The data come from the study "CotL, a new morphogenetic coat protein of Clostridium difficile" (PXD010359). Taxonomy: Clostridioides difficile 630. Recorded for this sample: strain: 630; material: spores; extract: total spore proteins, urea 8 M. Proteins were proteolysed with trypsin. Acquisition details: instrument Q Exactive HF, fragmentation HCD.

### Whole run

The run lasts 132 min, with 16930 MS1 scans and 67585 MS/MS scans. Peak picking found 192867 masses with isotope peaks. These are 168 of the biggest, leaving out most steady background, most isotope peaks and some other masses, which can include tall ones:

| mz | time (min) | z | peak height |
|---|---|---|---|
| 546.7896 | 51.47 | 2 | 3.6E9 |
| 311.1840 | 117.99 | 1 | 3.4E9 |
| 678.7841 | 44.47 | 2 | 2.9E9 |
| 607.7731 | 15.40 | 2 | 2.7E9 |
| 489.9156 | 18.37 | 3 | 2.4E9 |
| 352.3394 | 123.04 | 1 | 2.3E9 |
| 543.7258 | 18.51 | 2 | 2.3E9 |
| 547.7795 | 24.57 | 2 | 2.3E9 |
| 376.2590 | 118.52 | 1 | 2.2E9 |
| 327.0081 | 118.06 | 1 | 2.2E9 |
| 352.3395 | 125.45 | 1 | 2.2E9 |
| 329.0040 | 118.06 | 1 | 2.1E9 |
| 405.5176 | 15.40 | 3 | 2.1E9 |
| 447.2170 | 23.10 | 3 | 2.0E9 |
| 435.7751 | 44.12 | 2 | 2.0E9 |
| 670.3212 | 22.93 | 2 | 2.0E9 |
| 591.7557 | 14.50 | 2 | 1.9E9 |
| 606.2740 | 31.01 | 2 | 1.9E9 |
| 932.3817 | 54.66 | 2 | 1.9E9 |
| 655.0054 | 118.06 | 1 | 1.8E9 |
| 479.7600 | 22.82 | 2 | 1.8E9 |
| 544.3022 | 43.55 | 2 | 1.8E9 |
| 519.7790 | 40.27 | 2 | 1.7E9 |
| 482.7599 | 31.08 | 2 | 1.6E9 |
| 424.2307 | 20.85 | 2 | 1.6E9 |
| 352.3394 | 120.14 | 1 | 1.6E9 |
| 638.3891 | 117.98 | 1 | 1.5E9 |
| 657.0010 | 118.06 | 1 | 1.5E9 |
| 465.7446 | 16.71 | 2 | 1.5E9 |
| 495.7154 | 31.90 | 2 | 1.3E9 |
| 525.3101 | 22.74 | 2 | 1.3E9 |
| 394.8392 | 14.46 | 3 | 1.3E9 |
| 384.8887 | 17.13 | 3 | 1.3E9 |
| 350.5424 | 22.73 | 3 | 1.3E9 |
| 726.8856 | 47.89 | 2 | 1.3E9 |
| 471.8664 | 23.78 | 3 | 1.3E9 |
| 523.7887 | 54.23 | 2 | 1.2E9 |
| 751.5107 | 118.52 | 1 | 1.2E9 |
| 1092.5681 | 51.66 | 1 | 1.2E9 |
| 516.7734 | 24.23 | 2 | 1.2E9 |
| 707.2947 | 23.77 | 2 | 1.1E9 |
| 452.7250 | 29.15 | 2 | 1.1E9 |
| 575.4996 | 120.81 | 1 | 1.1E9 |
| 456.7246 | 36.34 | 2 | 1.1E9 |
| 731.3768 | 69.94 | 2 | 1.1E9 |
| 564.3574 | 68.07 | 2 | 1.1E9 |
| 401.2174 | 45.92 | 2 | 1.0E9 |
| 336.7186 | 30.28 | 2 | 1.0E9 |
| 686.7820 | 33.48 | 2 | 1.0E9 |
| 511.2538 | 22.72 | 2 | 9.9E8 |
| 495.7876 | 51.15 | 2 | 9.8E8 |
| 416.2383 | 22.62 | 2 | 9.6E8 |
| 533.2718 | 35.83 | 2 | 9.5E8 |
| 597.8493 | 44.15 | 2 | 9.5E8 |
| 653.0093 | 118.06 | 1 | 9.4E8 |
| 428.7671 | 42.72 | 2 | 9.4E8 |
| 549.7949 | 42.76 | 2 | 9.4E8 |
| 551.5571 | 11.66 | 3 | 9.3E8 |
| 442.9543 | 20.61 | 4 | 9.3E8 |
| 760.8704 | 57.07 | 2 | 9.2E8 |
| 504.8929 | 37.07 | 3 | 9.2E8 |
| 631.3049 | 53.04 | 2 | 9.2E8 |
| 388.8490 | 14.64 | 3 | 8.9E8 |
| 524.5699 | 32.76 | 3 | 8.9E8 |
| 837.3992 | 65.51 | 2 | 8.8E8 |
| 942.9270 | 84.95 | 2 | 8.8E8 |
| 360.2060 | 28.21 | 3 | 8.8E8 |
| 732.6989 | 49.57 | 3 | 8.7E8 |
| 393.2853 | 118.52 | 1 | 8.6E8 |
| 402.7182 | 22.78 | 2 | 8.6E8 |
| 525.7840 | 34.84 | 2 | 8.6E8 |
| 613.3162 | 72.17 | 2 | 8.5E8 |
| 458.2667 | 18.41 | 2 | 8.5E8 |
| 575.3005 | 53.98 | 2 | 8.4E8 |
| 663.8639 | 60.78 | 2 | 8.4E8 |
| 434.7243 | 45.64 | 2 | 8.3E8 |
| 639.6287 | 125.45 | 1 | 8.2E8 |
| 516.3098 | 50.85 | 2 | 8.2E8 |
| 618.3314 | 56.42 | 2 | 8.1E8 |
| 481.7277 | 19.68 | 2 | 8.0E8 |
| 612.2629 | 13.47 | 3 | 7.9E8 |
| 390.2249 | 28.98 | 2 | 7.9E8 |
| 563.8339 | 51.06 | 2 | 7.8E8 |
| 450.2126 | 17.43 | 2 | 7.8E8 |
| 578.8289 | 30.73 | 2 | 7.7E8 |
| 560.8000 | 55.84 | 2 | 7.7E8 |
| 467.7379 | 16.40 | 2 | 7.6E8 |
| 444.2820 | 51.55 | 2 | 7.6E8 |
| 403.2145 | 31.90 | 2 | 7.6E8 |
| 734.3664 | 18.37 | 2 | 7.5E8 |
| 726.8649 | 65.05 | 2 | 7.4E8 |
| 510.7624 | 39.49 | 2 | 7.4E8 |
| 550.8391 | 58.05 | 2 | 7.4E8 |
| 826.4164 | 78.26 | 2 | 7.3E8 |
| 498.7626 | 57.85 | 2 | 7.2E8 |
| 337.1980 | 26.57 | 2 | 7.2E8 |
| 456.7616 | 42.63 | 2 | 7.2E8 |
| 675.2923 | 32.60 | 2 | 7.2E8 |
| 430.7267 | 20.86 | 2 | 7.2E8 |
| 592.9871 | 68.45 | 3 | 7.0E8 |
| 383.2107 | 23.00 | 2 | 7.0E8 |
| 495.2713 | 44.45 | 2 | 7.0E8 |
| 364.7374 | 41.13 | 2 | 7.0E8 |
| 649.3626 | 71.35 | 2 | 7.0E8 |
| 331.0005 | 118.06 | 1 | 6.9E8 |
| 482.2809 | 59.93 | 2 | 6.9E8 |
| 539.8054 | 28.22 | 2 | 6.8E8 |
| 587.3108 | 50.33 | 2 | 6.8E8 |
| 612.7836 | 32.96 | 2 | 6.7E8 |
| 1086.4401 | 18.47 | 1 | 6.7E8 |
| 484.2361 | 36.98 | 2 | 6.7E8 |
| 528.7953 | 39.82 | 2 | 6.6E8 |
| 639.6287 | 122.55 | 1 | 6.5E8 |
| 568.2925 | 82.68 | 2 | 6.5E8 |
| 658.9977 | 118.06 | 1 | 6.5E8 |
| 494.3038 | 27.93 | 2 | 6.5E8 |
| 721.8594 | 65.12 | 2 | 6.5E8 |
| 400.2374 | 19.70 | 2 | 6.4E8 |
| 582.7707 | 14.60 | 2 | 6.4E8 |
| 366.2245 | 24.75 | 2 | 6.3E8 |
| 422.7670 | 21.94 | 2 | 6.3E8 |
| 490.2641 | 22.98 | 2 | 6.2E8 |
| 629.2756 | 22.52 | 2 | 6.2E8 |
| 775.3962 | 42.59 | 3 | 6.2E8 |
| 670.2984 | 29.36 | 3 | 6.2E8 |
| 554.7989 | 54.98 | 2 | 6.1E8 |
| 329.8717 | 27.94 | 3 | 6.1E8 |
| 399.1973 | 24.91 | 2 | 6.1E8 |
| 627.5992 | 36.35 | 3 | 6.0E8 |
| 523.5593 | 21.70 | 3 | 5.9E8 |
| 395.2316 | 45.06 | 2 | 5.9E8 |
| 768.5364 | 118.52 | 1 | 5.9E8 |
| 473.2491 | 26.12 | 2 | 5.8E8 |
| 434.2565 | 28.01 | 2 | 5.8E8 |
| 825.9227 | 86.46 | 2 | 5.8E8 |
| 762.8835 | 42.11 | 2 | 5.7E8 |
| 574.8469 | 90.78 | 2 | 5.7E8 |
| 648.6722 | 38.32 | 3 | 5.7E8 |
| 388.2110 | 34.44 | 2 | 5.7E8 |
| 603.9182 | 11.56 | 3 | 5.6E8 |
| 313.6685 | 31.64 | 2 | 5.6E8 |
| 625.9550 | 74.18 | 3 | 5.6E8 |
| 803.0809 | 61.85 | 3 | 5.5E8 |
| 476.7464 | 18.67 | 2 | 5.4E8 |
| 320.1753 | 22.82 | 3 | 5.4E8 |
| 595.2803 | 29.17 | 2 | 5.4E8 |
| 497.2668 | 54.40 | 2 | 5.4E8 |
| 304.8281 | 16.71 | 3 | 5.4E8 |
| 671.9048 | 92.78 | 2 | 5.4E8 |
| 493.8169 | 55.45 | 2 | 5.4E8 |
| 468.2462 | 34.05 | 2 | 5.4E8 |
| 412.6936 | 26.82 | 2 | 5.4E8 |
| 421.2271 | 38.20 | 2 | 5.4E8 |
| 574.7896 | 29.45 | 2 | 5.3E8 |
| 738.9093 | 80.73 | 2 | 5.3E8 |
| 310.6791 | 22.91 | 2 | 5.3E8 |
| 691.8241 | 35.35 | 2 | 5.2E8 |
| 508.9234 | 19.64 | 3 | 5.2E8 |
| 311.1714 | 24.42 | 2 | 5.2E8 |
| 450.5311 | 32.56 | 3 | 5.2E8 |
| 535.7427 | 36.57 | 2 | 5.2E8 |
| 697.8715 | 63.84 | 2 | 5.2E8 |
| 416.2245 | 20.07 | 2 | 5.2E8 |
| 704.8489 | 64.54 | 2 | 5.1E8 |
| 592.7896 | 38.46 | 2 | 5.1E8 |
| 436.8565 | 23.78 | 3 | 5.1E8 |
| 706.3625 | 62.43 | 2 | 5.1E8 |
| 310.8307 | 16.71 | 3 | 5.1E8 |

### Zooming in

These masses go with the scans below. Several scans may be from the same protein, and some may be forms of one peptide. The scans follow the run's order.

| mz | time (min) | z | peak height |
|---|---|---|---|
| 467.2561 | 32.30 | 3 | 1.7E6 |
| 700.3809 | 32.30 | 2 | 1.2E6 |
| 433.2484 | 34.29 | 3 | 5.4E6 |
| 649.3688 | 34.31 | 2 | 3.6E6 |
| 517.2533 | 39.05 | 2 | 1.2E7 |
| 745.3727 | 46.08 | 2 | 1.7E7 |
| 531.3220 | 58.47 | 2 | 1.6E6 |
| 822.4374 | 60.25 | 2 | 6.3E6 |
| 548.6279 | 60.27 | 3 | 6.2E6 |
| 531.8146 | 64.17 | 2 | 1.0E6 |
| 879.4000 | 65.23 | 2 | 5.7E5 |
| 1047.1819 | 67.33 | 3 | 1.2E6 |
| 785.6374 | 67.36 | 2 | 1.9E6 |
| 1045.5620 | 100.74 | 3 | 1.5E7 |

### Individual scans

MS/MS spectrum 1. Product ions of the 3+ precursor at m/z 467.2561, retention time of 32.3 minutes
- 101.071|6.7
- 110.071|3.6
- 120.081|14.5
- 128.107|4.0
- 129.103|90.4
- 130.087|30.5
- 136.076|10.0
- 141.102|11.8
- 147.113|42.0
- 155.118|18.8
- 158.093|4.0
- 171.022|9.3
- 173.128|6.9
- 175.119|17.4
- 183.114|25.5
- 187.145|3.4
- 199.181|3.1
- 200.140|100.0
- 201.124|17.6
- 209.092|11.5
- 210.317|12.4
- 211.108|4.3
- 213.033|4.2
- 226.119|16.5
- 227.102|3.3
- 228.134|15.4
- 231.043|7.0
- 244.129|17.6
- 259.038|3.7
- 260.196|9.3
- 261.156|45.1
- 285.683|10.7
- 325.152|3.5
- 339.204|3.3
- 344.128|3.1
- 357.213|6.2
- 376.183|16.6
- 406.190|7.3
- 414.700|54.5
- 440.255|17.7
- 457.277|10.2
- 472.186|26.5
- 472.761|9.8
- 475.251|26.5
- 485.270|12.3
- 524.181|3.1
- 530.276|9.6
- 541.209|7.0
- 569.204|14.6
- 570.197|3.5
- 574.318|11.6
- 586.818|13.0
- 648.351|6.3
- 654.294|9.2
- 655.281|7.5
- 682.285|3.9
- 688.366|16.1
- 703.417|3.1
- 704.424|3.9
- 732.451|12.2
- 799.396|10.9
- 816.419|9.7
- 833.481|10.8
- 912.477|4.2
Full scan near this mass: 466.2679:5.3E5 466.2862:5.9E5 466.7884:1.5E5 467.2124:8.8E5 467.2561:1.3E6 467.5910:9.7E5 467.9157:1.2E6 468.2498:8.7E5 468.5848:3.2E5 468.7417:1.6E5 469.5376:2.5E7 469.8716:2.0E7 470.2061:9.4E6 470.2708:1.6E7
Fragment assignments:
101.071 → imm Q
129.103 → y1-H2O
130.087 → y1-NH3
147.113 → y1
200.140 → a2
211.108 → b2-NH3
228.134 → b2
244.129 → y2-NH3
261.156 → y2
357.213 → LDK internal
376.183 → y3
472.761 → y8++
475.251 → y4
485.270 → LDKQ internal
530.276 → y9++
574.318 → y5
586.818 → y10++
688.366 → y6
799.396 → y7-NH3
816.419 → y7
Best candidate: NILDKQNVVDNK
Match confidence: 99%
From: Selenium metabolism protein yedf (CD630_36670, Q181S1)

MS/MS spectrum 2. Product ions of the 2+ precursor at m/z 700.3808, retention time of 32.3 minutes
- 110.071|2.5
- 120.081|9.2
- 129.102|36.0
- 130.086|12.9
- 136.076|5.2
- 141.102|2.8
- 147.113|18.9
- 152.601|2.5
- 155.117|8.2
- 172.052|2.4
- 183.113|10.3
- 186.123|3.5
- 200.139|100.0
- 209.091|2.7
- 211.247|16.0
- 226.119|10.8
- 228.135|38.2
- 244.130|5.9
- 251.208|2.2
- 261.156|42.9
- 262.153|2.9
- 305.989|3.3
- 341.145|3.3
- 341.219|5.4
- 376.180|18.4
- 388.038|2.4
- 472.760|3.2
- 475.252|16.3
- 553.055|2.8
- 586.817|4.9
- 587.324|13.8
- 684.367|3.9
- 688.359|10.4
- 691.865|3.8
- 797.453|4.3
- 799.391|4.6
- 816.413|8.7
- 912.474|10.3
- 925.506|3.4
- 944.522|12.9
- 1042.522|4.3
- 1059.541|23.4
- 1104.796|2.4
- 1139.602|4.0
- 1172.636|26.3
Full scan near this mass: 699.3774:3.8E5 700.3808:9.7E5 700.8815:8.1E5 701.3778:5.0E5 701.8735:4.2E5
Same neutral mass as scan 1, at another charge and at about the same time. The peaks in common include that scan's y1, y2, y3, y4, y6, y7, y8++ and y10++.
Fragment assignments:
129.102 → y1-H2O
130.086 → y1-NH3
147.113 → y1
200.139 → a2
228.135 → b2
244.130 → y2-NH3
261.156 → y2
341.219 → b3
376.180 → y3
472.760 → y8++
475.252 → y4
586.817 → y10++
688.359 → y6
691.865 → p-NH3++
799.391 → y7-NH3
816.413 → y7
925.506 → b8
944.522 → y8
1042.522 → y9-NH3
1059.541 → y9
1139.602 → b10
1172.636 → y10
Best candidate: NILDKQNVVDNK
Match confidence: 99%
From: Selenium metabolism protein yedf (CD630_36670, Q181S1)

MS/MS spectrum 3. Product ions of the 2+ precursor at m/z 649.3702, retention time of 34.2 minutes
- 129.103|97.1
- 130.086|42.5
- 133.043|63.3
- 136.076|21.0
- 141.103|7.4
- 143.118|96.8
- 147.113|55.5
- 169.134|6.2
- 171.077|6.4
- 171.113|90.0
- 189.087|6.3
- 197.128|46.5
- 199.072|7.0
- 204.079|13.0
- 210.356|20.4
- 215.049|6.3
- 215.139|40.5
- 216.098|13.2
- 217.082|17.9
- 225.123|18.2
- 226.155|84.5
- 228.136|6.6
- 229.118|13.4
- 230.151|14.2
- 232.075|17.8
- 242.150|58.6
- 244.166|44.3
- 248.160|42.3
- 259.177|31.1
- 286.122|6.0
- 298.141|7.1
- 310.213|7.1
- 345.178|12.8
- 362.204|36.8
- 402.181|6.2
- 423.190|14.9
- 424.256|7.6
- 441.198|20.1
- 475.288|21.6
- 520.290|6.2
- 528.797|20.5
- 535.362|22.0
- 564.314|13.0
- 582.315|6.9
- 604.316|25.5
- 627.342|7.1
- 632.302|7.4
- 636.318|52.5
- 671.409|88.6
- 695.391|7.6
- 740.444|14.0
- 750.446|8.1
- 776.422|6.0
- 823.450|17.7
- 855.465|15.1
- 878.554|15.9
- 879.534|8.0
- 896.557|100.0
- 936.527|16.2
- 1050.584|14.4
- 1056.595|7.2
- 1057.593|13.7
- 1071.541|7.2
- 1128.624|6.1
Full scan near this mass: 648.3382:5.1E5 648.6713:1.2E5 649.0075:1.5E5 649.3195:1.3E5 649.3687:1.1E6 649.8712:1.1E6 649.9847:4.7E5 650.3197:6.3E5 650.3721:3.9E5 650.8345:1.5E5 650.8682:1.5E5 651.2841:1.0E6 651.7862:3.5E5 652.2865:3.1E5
Fragment assignments:
129.103 → y1-H2O
130.086 → y1-NH3
133.043 → imm C(cam)
143.118 → a2
147.113 → y1
169.134 → PV-CO internal
171.113 → b2
197.128 → PV internal
204.079 → AC[+57.0215]-CO internal
216.098 → NT internal
226.155 → PK internal
228.136 → IN internal
230.151 → y2-H2O
232.075 → AC[+57.0215] internal
242.150 → b3
248.160 → y2
310.213 → PVI internal
345.178 → y3-NH3
362.204 → y3
402.181 → b4
424.256 → PVIN internal
475.288 → y4
528.797 → y9++
535.362 → PKPVI internal
564.314 → y10++
671.409 → y6
823.450 → b8
878.554 → y8-H2O
879.534 → y8-NH3
896.557 → y8
936.527 → b9
1050.584 → b10
1056.595 → y9
Best candidate: GLAC[+57.0215]PKPVINTK
Match confidence: 99%
From: Selenium metabolism protein yedf (CD630_36670, Q181S1)

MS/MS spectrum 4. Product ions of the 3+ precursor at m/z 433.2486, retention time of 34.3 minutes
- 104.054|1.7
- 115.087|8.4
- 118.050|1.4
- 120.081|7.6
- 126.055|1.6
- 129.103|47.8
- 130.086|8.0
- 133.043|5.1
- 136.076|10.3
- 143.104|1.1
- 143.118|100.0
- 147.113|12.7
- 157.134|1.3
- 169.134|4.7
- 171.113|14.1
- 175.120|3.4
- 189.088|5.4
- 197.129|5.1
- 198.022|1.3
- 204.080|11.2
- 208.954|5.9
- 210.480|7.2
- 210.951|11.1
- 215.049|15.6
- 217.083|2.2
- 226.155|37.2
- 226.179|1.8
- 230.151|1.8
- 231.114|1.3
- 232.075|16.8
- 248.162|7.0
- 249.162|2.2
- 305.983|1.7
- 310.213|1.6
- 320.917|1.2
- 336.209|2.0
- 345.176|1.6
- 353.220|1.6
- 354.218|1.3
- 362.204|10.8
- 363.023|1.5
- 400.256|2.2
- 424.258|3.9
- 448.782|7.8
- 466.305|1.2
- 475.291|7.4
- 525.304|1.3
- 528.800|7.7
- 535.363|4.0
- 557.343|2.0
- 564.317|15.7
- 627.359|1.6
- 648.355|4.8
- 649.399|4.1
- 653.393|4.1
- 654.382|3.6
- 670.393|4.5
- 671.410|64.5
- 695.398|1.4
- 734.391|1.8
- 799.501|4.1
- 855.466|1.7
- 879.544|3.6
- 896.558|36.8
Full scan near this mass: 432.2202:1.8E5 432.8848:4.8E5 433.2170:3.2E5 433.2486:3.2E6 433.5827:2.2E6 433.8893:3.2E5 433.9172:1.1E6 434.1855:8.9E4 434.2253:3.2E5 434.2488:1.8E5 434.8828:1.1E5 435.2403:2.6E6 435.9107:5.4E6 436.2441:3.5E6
Same neutral mass as scan 3, at another charge and at about the same time. The peaks in common include scan 3's y1, y2, y3, y4, y6, y8, y9++ and y10++.
Fragment assignments:
129.103 → y1-H2O
130.086 → y1-NH3
133.043 → imm C(cam)
143.118 → a2
147.113 → y1
169.134 → PV-CO internal
171.113 → b2
197.129 → PV internal
204.080 → AC[+57.0215]-CO internal
226.155 → PK internal
230.151 → y2-H2O
232.075 → AC[+57.0215] internal
248.162 → y2
310.213 → PVI internal
336.209 → y6++
345.176 → y3-NH3
362.204 → y3
400.256 → y7++
424.258 → PVIN internal
448.782 → y8++
475.291 → y4
525.304 → PVINT internal
528.800 → y9++
535.363 → PKPVI internal
564.317 → y10++
653.393 → y6-H2O
654.382 → y6-NH3
671.410 → y6
799.501 → y7
896.558 → y8
Best candidate: GLAC[+57.0215]PKPVINTK
Match confidence: 99%
From: Selenium metabolism protein yedf (CD630_36670, Q181S1)

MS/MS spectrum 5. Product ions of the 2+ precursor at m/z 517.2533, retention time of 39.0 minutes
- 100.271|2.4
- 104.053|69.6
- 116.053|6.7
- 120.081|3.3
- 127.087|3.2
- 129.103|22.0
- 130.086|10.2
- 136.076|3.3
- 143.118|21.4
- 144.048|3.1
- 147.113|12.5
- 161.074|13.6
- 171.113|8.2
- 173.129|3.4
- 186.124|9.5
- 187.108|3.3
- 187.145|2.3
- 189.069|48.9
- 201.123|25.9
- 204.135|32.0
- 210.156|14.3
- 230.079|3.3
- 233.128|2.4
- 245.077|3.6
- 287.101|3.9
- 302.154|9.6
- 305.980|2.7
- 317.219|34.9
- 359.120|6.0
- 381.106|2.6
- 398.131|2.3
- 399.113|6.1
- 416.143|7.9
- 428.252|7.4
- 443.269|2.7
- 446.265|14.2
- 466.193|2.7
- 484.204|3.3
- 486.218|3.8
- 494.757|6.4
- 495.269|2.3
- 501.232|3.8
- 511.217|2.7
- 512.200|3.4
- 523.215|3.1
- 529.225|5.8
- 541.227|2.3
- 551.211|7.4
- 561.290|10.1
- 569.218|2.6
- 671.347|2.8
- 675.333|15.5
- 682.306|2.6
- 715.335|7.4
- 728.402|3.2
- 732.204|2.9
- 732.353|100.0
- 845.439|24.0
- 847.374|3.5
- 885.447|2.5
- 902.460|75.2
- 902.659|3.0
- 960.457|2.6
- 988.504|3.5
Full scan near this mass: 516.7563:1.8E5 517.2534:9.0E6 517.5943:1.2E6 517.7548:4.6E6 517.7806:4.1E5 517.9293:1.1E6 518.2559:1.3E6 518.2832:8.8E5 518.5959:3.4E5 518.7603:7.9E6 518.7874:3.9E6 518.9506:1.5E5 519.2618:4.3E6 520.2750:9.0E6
Fragment assignments:
104.053 → imm M
129.103 → y1-H2O
130.086 → y1-NH3
143.118 → GL-CO internal
147.113 → y1
161.074 → a2
171.113 → GL internal
186.124 → y2-H2O
187.108 → y2-NH3
189.069 → b2
204.135 → y2
230.079 → ND internal
245.077 → DE internal
287.101 → GND internal
302.154 → b3
317.219 → y3
359.120 → NDE internal
416.143 → GNDE internal
428.252 → y4-H2O
446.265 → y4
561.290 → y5
675.333 → y6
732.353 → y7
845.439 → y8
902.460 → y9
Best candidate: MGLGNDELGK
Match confidence: 99%
From: Selenium metabolism protein yedf (CD630_36670, Q181S1)

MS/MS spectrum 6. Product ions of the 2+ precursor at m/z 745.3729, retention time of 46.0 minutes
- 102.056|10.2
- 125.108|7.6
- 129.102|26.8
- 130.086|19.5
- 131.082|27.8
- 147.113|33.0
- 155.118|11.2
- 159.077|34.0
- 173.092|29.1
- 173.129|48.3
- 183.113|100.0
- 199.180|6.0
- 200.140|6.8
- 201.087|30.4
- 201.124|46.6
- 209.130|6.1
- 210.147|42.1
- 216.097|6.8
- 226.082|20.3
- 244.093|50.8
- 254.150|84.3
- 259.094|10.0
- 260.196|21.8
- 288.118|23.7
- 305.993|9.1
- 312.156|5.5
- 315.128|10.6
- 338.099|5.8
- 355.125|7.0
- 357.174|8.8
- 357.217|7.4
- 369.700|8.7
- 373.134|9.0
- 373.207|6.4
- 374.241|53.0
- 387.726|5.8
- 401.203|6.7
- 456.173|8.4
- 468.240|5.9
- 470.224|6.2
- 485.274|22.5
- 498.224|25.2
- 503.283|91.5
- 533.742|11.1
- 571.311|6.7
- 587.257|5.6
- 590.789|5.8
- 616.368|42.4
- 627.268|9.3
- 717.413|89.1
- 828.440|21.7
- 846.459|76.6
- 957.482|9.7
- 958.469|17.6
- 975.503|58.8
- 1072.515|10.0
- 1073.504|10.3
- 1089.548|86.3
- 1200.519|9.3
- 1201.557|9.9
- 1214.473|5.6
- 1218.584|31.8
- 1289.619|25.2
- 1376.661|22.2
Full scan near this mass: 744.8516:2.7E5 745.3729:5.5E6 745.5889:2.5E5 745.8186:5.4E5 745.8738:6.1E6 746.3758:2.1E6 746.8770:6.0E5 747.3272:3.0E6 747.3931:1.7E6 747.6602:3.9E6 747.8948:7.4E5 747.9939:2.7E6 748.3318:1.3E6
Fragment assignments:
102.056 → imm E
129.102 → y1-H2O
130.086 → y1-NH3
131.082 → SA-CO internal
147.113 → y1
159.077 → SA internal
173.092 → AE-CO internal
173.129 → a2
183.113 → b2-H2O
201.087 → AE internal
201.124 → b2
216.097 → EN-CO internal
226.082 → EN-H2O internal
244.093 → EN internal
254.150 → b3-H2O
259.094 → EE internal
260.196 → y2
288.118 → SAE internal
315.128 → AEN internal
355.125 → ENE-H2O internal
357.174 → IEN internal
357.217 → y3-NH3
373.134 → ENE internal
373.207 → a4
374.241 → y3
401.203 → b4
485.274 → y4-H2O
498.224 → b5-NH3
503.283 → y4
616.368 → y5
627.268 → b6-NH3
717.413 → y6
828.440 → y7-H2O
846.459 → y7
957.482 → y8-H2O
958.469 → y8-NH3
975.503 → y8
1072.515 → y9-NH3
1089.548 → y9
1201.557 → y10-NH3
1218.584 → y10
1289.619 → y11
1376.661 → y12
Best candidate: LSAENEETIENLK
Match confidence: 99%
From: Selenium metabolism protein yedf (CD630_36670, Q181S1)

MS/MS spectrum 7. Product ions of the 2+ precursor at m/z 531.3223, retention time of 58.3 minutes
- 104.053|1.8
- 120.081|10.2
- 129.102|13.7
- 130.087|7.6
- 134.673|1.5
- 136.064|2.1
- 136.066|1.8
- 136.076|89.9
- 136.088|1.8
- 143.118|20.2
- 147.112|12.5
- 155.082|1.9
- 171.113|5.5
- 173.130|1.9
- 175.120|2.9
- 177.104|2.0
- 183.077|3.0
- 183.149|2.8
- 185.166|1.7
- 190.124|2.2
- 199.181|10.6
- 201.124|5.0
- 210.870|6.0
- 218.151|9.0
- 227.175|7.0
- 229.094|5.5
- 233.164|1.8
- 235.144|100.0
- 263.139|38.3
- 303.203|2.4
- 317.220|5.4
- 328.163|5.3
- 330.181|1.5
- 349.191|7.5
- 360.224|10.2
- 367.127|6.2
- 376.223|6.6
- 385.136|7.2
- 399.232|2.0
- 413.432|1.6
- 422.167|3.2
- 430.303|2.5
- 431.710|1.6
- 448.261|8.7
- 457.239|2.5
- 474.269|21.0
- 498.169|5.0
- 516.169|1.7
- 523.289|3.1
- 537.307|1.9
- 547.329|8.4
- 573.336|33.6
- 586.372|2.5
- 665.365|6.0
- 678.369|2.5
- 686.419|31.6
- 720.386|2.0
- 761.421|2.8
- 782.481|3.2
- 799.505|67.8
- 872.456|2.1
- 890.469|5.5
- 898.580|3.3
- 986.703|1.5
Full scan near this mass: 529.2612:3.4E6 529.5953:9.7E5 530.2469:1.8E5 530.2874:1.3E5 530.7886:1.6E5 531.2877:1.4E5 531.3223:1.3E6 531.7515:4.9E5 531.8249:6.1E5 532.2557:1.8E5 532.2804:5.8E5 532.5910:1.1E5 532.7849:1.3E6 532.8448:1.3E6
Fragment assignments:
129.102 → y1-H2O
130.087 → y1-NH3
136.076 → imm Y
147.112 → y1
199.181 → LL-CO internal
227.175 → LL internal
229.094 → NGG internal
235.144 → a2
263.139 → b2
303.203 → y3
328.163 → VNGG internal
360.224 → y4
376.223 → b3
457.239 → y5-NH3
474.269 → y5
573.336 → y6
686.419 → y7
782.481 → y8-NH3
799.505 → y8
898.580 → y9
Best candidate: YVLLVNGGVK
Match confidence: 99%
From: Selenium metabolism protein yedf (CD630_36670, Q181S1)

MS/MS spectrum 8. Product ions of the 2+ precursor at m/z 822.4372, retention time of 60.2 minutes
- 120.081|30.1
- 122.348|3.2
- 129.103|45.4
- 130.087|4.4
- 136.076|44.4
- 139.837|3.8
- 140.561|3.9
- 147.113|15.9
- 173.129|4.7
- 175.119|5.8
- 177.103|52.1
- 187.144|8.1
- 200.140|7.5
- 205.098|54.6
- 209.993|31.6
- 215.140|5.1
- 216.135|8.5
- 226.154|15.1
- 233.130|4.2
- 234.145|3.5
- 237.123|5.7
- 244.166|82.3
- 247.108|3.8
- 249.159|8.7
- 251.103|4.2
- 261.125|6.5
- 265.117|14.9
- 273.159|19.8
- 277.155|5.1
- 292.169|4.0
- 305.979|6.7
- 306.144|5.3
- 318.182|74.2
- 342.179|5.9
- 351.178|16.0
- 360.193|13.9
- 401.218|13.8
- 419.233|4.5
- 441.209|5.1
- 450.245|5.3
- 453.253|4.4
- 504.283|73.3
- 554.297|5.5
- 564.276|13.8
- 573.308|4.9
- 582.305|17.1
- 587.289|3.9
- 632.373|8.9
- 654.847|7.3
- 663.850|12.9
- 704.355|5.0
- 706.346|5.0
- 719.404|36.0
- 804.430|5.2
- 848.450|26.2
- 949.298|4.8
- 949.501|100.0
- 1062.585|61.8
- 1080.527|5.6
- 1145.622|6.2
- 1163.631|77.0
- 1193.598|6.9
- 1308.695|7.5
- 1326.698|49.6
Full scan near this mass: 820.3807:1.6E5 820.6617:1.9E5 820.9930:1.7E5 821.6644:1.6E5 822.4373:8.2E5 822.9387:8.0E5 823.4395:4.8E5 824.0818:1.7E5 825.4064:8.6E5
Fragment assignments:
120.081 → imm F
129.103 → y1-H2O
130.087 → y1-NH3
136.076 → imm Y
147.113 → y1
177.103 → a2
187.144 → TL-CO internal
205.098 → b2
215.140 → TL internal
216.135 → SK internal
226.154 → y2-H2O
233.130 → PY-CO internal
237.123 → YT-CO internal
244.166 → y2
247.108 → YT-H2O internal
249.159 → IY-CO internal
261.125 → PY internal
265.117 → YT internal
277.155 → IY internal
318.182 → b3
504.283 → y4
573.308 → y10-H2O++
632.373 → y5
654.847 → y11-H2O++
663.850 → y11++
719.404 → y6
848.450 → y7
949.501 → y8
1062.585 → y9
1145.622 → y10-H2O
1163.631 → y10
1308.695 → y11-H2O
1326.698 → y11
Best candidate: GFIYTLTESKPYPK
Match confidence: 99%
From: Selenium metabolism protein yedf (CD630_36670, Q181S1)

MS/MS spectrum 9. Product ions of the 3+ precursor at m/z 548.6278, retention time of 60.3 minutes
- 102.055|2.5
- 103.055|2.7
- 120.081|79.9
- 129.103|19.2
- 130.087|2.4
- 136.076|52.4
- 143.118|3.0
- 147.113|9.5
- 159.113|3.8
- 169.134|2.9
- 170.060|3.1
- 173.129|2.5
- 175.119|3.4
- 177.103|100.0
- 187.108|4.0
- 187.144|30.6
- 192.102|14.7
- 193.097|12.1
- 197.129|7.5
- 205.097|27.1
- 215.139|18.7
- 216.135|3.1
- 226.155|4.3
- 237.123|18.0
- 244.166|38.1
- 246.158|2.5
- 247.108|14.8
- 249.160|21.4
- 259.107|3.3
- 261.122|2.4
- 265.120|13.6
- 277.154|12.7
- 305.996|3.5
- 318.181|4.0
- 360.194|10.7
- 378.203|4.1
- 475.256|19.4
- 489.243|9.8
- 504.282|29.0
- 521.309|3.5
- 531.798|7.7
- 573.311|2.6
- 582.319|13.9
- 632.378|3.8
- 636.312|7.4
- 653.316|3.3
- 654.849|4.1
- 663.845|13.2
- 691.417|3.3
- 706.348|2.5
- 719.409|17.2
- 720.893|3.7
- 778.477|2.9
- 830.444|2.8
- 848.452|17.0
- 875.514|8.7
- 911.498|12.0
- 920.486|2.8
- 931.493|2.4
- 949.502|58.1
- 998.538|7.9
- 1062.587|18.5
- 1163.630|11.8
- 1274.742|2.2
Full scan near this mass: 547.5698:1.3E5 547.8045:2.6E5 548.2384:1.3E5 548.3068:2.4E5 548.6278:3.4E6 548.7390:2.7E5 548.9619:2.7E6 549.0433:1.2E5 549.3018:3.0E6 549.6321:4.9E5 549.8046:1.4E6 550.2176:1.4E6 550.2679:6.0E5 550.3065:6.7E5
The same neutral mass as scan 8, at another charge and at about the same time. Shared peaks include that scan's y4, y5, y6, y7, y8, y9, y10 and y11++.
Fragment assignments:
102.055 → imm E
120.081 → imm F
129.103 → y1-H2O
130.087 → y1-NH3
136.076 → imm Y
147.113 → y1
177.103 → a2
187.144 → TL-CO internal
197.129 → TL-H2O internal
205.097 → b2
215.139 → TL internal
216.135 → SK internal
226.155 → y2-H2O
237.123 → YT-CO internal
244.166 → y2
247.108 → YT-H2O internal
249.160 → IY-CO internal
261.122 → PY internal
265.120 → YT internal
277.154 → IY internal
318.181 → b3
360.194 → IYT-H2O internal
378.203 → IYT internal
475.256 → y8++
504.282 → y4
531.798 → y9++
573.311 → y10-H2O++
582.319 → y10++
632.378 → y5
654.849 → y11-H2O++
663.845 → y11++
719.409 → y6
830.444 → y7-H2O
848.452 → y7
931.493 → y8-H2O
949.502 → y8
1062.587 → y9
1163.630 → y10
Best candidate: GFIYTLTESKPYPK
Match confidence: 99%
From: Selenium metabolism protein yedf (CD630_36670, Q181S1)
Further peaks fit a co-eluting peptide: VSGYAVNFIK (2+, m/z 549.30): b2 187.108, y4 521.309, y6 691.417, y8 911.498, y9 998.538

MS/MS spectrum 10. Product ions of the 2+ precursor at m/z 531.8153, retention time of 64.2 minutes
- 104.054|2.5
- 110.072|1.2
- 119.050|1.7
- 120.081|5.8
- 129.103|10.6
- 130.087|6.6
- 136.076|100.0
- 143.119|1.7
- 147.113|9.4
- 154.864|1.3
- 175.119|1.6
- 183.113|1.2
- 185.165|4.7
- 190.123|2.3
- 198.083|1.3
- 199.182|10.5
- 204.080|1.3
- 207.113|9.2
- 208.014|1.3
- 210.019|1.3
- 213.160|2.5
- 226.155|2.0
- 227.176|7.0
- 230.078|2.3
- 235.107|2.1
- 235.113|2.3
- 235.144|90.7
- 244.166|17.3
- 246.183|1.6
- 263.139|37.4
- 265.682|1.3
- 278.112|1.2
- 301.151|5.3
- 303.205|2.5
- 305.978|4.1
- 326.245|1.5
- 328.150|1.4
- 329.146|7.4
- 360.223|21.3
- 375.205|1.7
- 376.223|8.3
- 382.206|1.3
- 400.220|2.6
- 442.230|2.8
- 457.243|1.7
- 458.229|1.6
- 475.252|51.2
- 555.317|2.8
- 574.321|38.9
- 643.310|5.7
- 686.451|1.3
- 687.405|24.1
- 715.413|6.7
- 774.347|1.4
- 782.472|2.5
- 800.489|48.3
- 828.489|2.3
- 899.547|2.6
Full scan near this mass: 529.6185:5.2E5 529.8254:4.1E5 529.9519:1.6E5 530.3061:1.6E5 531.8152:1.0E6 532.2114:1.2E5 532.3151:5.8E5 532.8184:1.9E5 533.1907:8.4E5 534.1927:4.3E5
Against scan 7, the neutral mass is about 0.99 Da heavier. Shared peaks include scan 7's b2, b3, y1, y3 and y4. Shifted by that mass: that scan's y5 to 475.252, y6 to 574.321, y7 to 687.405, y8 to 800.489.
Fragment assignments:
129.103 → y1-H2O
130.087 → y1-NH3
136.076 → imm Y
147.113 → y1
185.165 → VL-CO internal
199.182 → LL-CO internal
213.160 → VL internal
227.176 → LL internal
230.078 → N[+0.9840]GG internal
235.144 → a2
246.183 → y2
263.139 → b2
303.205 → y3
326.245 → VLL internal
329.146 → VN[+0.9840]GG internal
360.223 → y4
376.223 → b3
458.229 → y5-NH3
475.252 → y5
574.321 → y6
687.405 → y7
800.489 → y8
Best candidate: YVLLVN[+0.9840]GGVK
Match confidence: 99%
From: Selenium metabolism protein yedf (CD630_36670, Q181S1)

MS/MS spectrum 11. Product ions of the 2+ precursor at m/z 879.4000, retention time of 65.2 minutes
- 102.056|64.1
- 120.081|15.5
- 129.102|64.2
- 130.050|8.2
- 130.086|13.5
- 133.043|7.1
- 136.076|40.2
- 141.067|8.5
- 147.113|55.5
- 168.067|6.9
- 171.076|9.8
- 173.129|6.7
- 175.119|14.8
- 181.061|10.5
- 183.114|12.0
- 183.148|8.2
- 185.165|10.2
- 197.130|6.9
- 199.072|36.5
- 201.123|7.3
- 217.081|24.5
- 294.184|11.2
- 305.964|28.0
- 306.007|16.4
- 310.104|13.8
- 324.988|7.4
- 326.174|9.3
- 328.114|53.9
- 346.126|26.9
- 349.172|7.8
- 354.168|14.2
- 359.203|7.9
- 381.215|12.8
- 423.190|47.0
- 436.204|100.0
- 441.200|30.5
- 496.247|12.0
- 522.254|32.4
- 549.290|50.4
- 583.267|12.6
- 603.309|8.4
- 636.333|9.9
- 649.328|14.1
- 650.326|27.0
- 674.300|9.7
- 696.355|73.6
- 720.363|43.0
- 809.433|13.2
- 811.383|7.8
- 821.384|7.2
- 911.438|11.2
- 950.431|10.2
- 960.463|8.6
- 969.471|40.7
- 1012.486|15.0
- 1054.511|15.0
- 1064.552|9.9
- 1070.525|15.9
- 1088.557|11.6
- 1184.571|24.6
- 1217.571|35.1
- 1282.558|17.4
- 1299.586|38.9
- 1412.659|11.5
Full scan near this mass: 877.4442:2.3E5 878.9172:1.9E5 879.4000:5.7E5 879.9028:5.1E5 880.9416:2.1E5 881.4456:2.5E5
Fragment assignments:
102.056 → a1
120.081 → imm F
129.102 → y1-H2O
130.086 → y1-NH3
133.043 → imm C(cam)
147.113 → y1
173.129 → IS-CO internal
183.114 → IS-H2O internal
199.072 → b2-H2O
201.123 → IS internal
217.081 → b2
328.114 → b3-H2O
346.126 → b3
349.172 → y3
436.204 → y4
441.200 → b4-H2O
549.290 → y5
696.355 → y6
809.433 → y7
969.471 → y8
1070.525 → y9
1184.571 → y10
1282.558 → y11-NH3
1299.586 → y11
1412.659 → y12
Best candidate: ESELDNTC[+57.0215]IFISSDK
Match confidence: 99%
From: Selenium metabolism protein yedf (CD630_36670, Q181S1)

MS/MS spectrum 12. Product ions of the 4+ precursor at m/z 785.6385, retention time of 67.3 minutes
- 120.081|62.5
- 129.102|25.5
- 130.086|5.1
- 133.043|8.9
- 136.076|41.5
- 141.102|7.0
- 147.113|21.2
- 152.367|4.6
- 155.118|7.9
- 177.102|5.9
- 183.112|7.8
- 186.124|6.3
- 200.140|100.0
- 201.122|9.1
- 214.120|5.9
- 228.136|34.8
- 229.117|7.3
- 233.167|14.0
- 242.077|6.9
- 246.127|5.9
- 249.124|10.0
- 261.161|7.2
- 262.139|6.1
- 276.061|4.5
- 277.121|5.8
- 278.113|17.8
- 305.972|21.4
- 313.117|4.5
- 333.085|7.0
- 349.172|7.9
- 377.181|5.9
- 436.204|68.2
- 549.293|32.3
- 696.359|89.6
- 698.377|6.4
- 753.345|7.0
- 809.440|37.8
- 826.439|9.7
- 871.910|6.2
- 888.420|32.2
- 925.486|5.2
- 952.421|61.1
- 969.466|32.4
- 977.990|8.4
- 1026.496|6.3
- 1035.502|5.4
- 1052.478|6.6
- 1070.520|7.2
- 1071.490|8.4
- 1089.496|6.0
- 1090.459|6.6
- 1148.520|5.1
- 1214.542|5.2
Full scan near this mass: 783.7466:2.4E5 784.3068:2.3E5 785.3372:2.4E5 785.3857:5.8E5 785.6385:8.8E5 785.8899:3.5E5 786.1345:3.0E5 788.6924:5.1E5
Fragment assignments:
120.081 → imm F
129.102 → y1-H2O
130.086 → y1-NH3
133.043 → imm C(cam)
147.113 → y1
183.112 → IS-H2O internal
186.124 → NV-CO internal
200.140 → a2
201.122 → IS internal
214.120 → NV internal
228.136 → b2
229.117 → LD internal
233.167 → IF-CO internal
261.161 → IF internal
262.139 → y2
349.172 → y3
436.204 → y4
549.293 → y5
696.359 → y6
809.440 → y7
826.439 → b7
969.466 → y8
977.990 → b17++
1026.496 → b18-NH3++
1070.520 → y9
Best candidate: NILDKQNVVDNKESELDNTC[+57.0215]IFISSDK with an M+1 precursor
Match confidence: 85%
From: Selenium metabolism protein yedf (CD630_36670, Q181S1)

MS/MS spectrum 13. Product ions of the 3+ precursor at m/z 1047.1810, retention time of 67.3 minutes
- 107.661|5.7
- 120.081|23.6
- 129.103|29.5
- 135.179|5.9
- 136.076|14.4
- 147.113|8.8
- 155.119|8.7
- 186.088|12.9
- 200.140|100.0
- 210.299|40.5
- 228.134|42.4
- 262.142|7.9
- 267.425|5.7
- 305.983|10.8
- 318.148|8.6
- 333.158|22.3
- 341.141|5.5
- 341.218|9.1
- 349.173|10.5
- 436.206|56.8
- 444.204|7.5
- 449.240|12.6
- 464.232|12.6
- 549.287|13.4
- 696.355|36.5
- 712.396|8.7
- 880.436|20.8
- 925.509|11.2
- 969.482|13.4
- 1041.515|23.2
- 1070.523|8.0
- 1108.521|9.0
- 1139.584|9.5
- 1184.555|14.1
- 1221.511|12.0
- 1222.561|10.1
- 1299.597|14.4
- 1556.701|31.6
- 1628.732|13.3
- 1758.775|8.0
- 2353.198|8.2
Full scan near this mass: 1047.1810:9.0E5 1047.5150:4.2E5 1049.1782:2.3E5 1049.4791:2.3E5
Fragment assignments:
120.081 → imm F
129.103 → y1-H2O
147.113 → y1
200.140 → a2
228.134 → b2
262.142 → y2
341.218 → b3
349.173 → y3
436.206 → y4
549.287 → y5
696.355 → y6
712.396 → b6
925.509 → b8
969.482 → y8
1070.523 → y9
1139.584 → b10
1184.555 → y10
1299.597 → y11
1628.732 → y14
Best candidate: NILDKQNVVDNKESELDNTC[+57.0215]IFISSDK with an M+1 precursor
Match confidence: 95%
From: Selenium metabolism protein yedf (CD630_36670, Q181S1)

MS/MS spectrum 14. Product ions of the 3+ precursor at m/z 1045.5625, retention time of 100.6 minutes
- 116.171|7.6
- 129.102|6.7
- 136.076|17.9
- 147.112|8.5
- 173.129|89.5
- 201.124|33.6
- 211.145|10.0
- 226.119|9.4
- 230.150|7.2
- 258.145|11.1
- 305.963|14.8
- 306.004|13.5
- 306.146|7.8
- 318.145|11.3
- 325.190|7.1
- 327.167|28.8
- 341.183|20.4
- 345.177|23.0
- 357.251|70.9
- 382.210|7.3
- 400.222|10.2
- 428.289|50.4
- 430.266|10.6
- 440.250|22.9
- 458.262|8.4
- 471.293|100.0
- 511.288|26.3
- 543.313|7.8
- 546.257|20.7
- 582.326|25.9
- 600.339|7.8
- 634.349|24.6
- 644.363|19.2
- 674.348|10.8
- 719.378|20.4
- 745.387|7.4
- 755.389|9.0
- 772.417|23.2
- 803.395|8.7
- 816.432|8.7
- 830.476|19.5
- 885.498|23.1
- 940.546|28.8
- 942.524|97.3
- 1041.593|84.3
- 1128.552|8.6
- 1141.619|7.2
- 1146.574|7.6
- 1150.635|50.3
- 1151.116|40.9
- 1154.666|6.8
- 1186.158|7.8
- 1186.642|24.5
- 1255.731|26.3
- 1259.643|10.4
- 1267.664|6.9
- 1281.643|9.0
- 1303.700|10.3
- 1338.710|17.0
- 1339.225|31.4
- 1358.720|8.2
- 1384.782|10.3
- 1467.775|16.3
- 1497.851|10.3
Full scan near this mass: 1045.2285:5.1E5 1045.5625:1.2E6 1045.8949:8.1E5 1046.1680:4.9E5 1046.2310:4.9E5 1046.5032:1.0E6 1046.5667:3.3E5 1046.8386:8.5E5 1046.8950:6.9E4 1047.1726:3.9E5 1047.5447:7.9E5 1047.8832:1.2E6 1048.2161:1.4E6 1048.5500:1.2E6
Fragment assignments: no ion series assigned
Best candidate: unknown

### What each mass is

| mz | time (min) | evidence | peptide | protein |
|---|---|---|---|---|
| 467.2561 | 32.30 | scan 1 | NILDKQNVVDNK | Selenium metabolism protein yedf (Q181S1) |
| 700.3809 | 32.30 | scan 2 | NILDKQNVVDNK | Selenium metabolism protein yedf (Q181S1) |
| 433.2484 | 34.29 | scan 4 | GLAC[+57.0215]PKPVINTK | Selenium metabolism protein yedf (Q181S1) |
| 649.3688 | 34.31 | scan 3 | GLAC[+57.0215]PKPVINTK | Selenium metabolism protein yedf (Q181S1) |
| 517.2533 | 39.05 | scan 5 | MGLGNDELGK | Selenium metabolism protein yedf (Q181S1) |
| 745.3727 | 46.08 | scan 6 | LSAENEETIENLK | Selenium metabolism protein yedf (Q181S1) |
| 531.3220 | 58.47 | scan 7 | YVLLVNGGVK | Selenium metabolism protein yedf (Q181S1) |
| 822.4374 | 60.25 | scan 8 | GFIYTLTESKPYPK | Selenium metabolism protein yedf (Q181S1) |
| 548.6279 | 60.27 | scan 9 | GFIYTLTESKPYPK | Selenium metabolism protein yedf (Q181S1) |
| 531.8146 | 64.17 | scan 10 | YVLLVN[+0.9840]GGVK | Selenium metabolism protein yedf (Q181S1) |
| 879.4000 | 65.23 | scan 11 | ESELDNTC[+57.0215]IFISSDK | Selenium metabolism protein yedf (Q181S1) |
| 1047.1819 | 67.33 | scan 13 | NILDKQNVVDNKESELDNTC[+57.0215]IFISSDK with an M+1 precursor | Selenium metabolism protein yedf (Q181S1) |
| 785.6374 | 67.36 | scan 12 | NILDKQNVVDNKESELDNTC[+57.0215]IFISSDK with an M+1 precursor | Selenium metabolism protein yedf (Q181S1) |
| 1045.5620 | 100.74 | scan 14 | unassigned | - |

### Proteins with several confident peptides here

- Scans 1, 2, 3, 4, 5, 6, 7, 8, 9, 10, 11, 12 and 13: 8 peptides of Selenium metabolism protein yedf (CD630_36670, Q181S1). These scans cover residues 9-20, 74-110 and 115-151 of its 200 residues.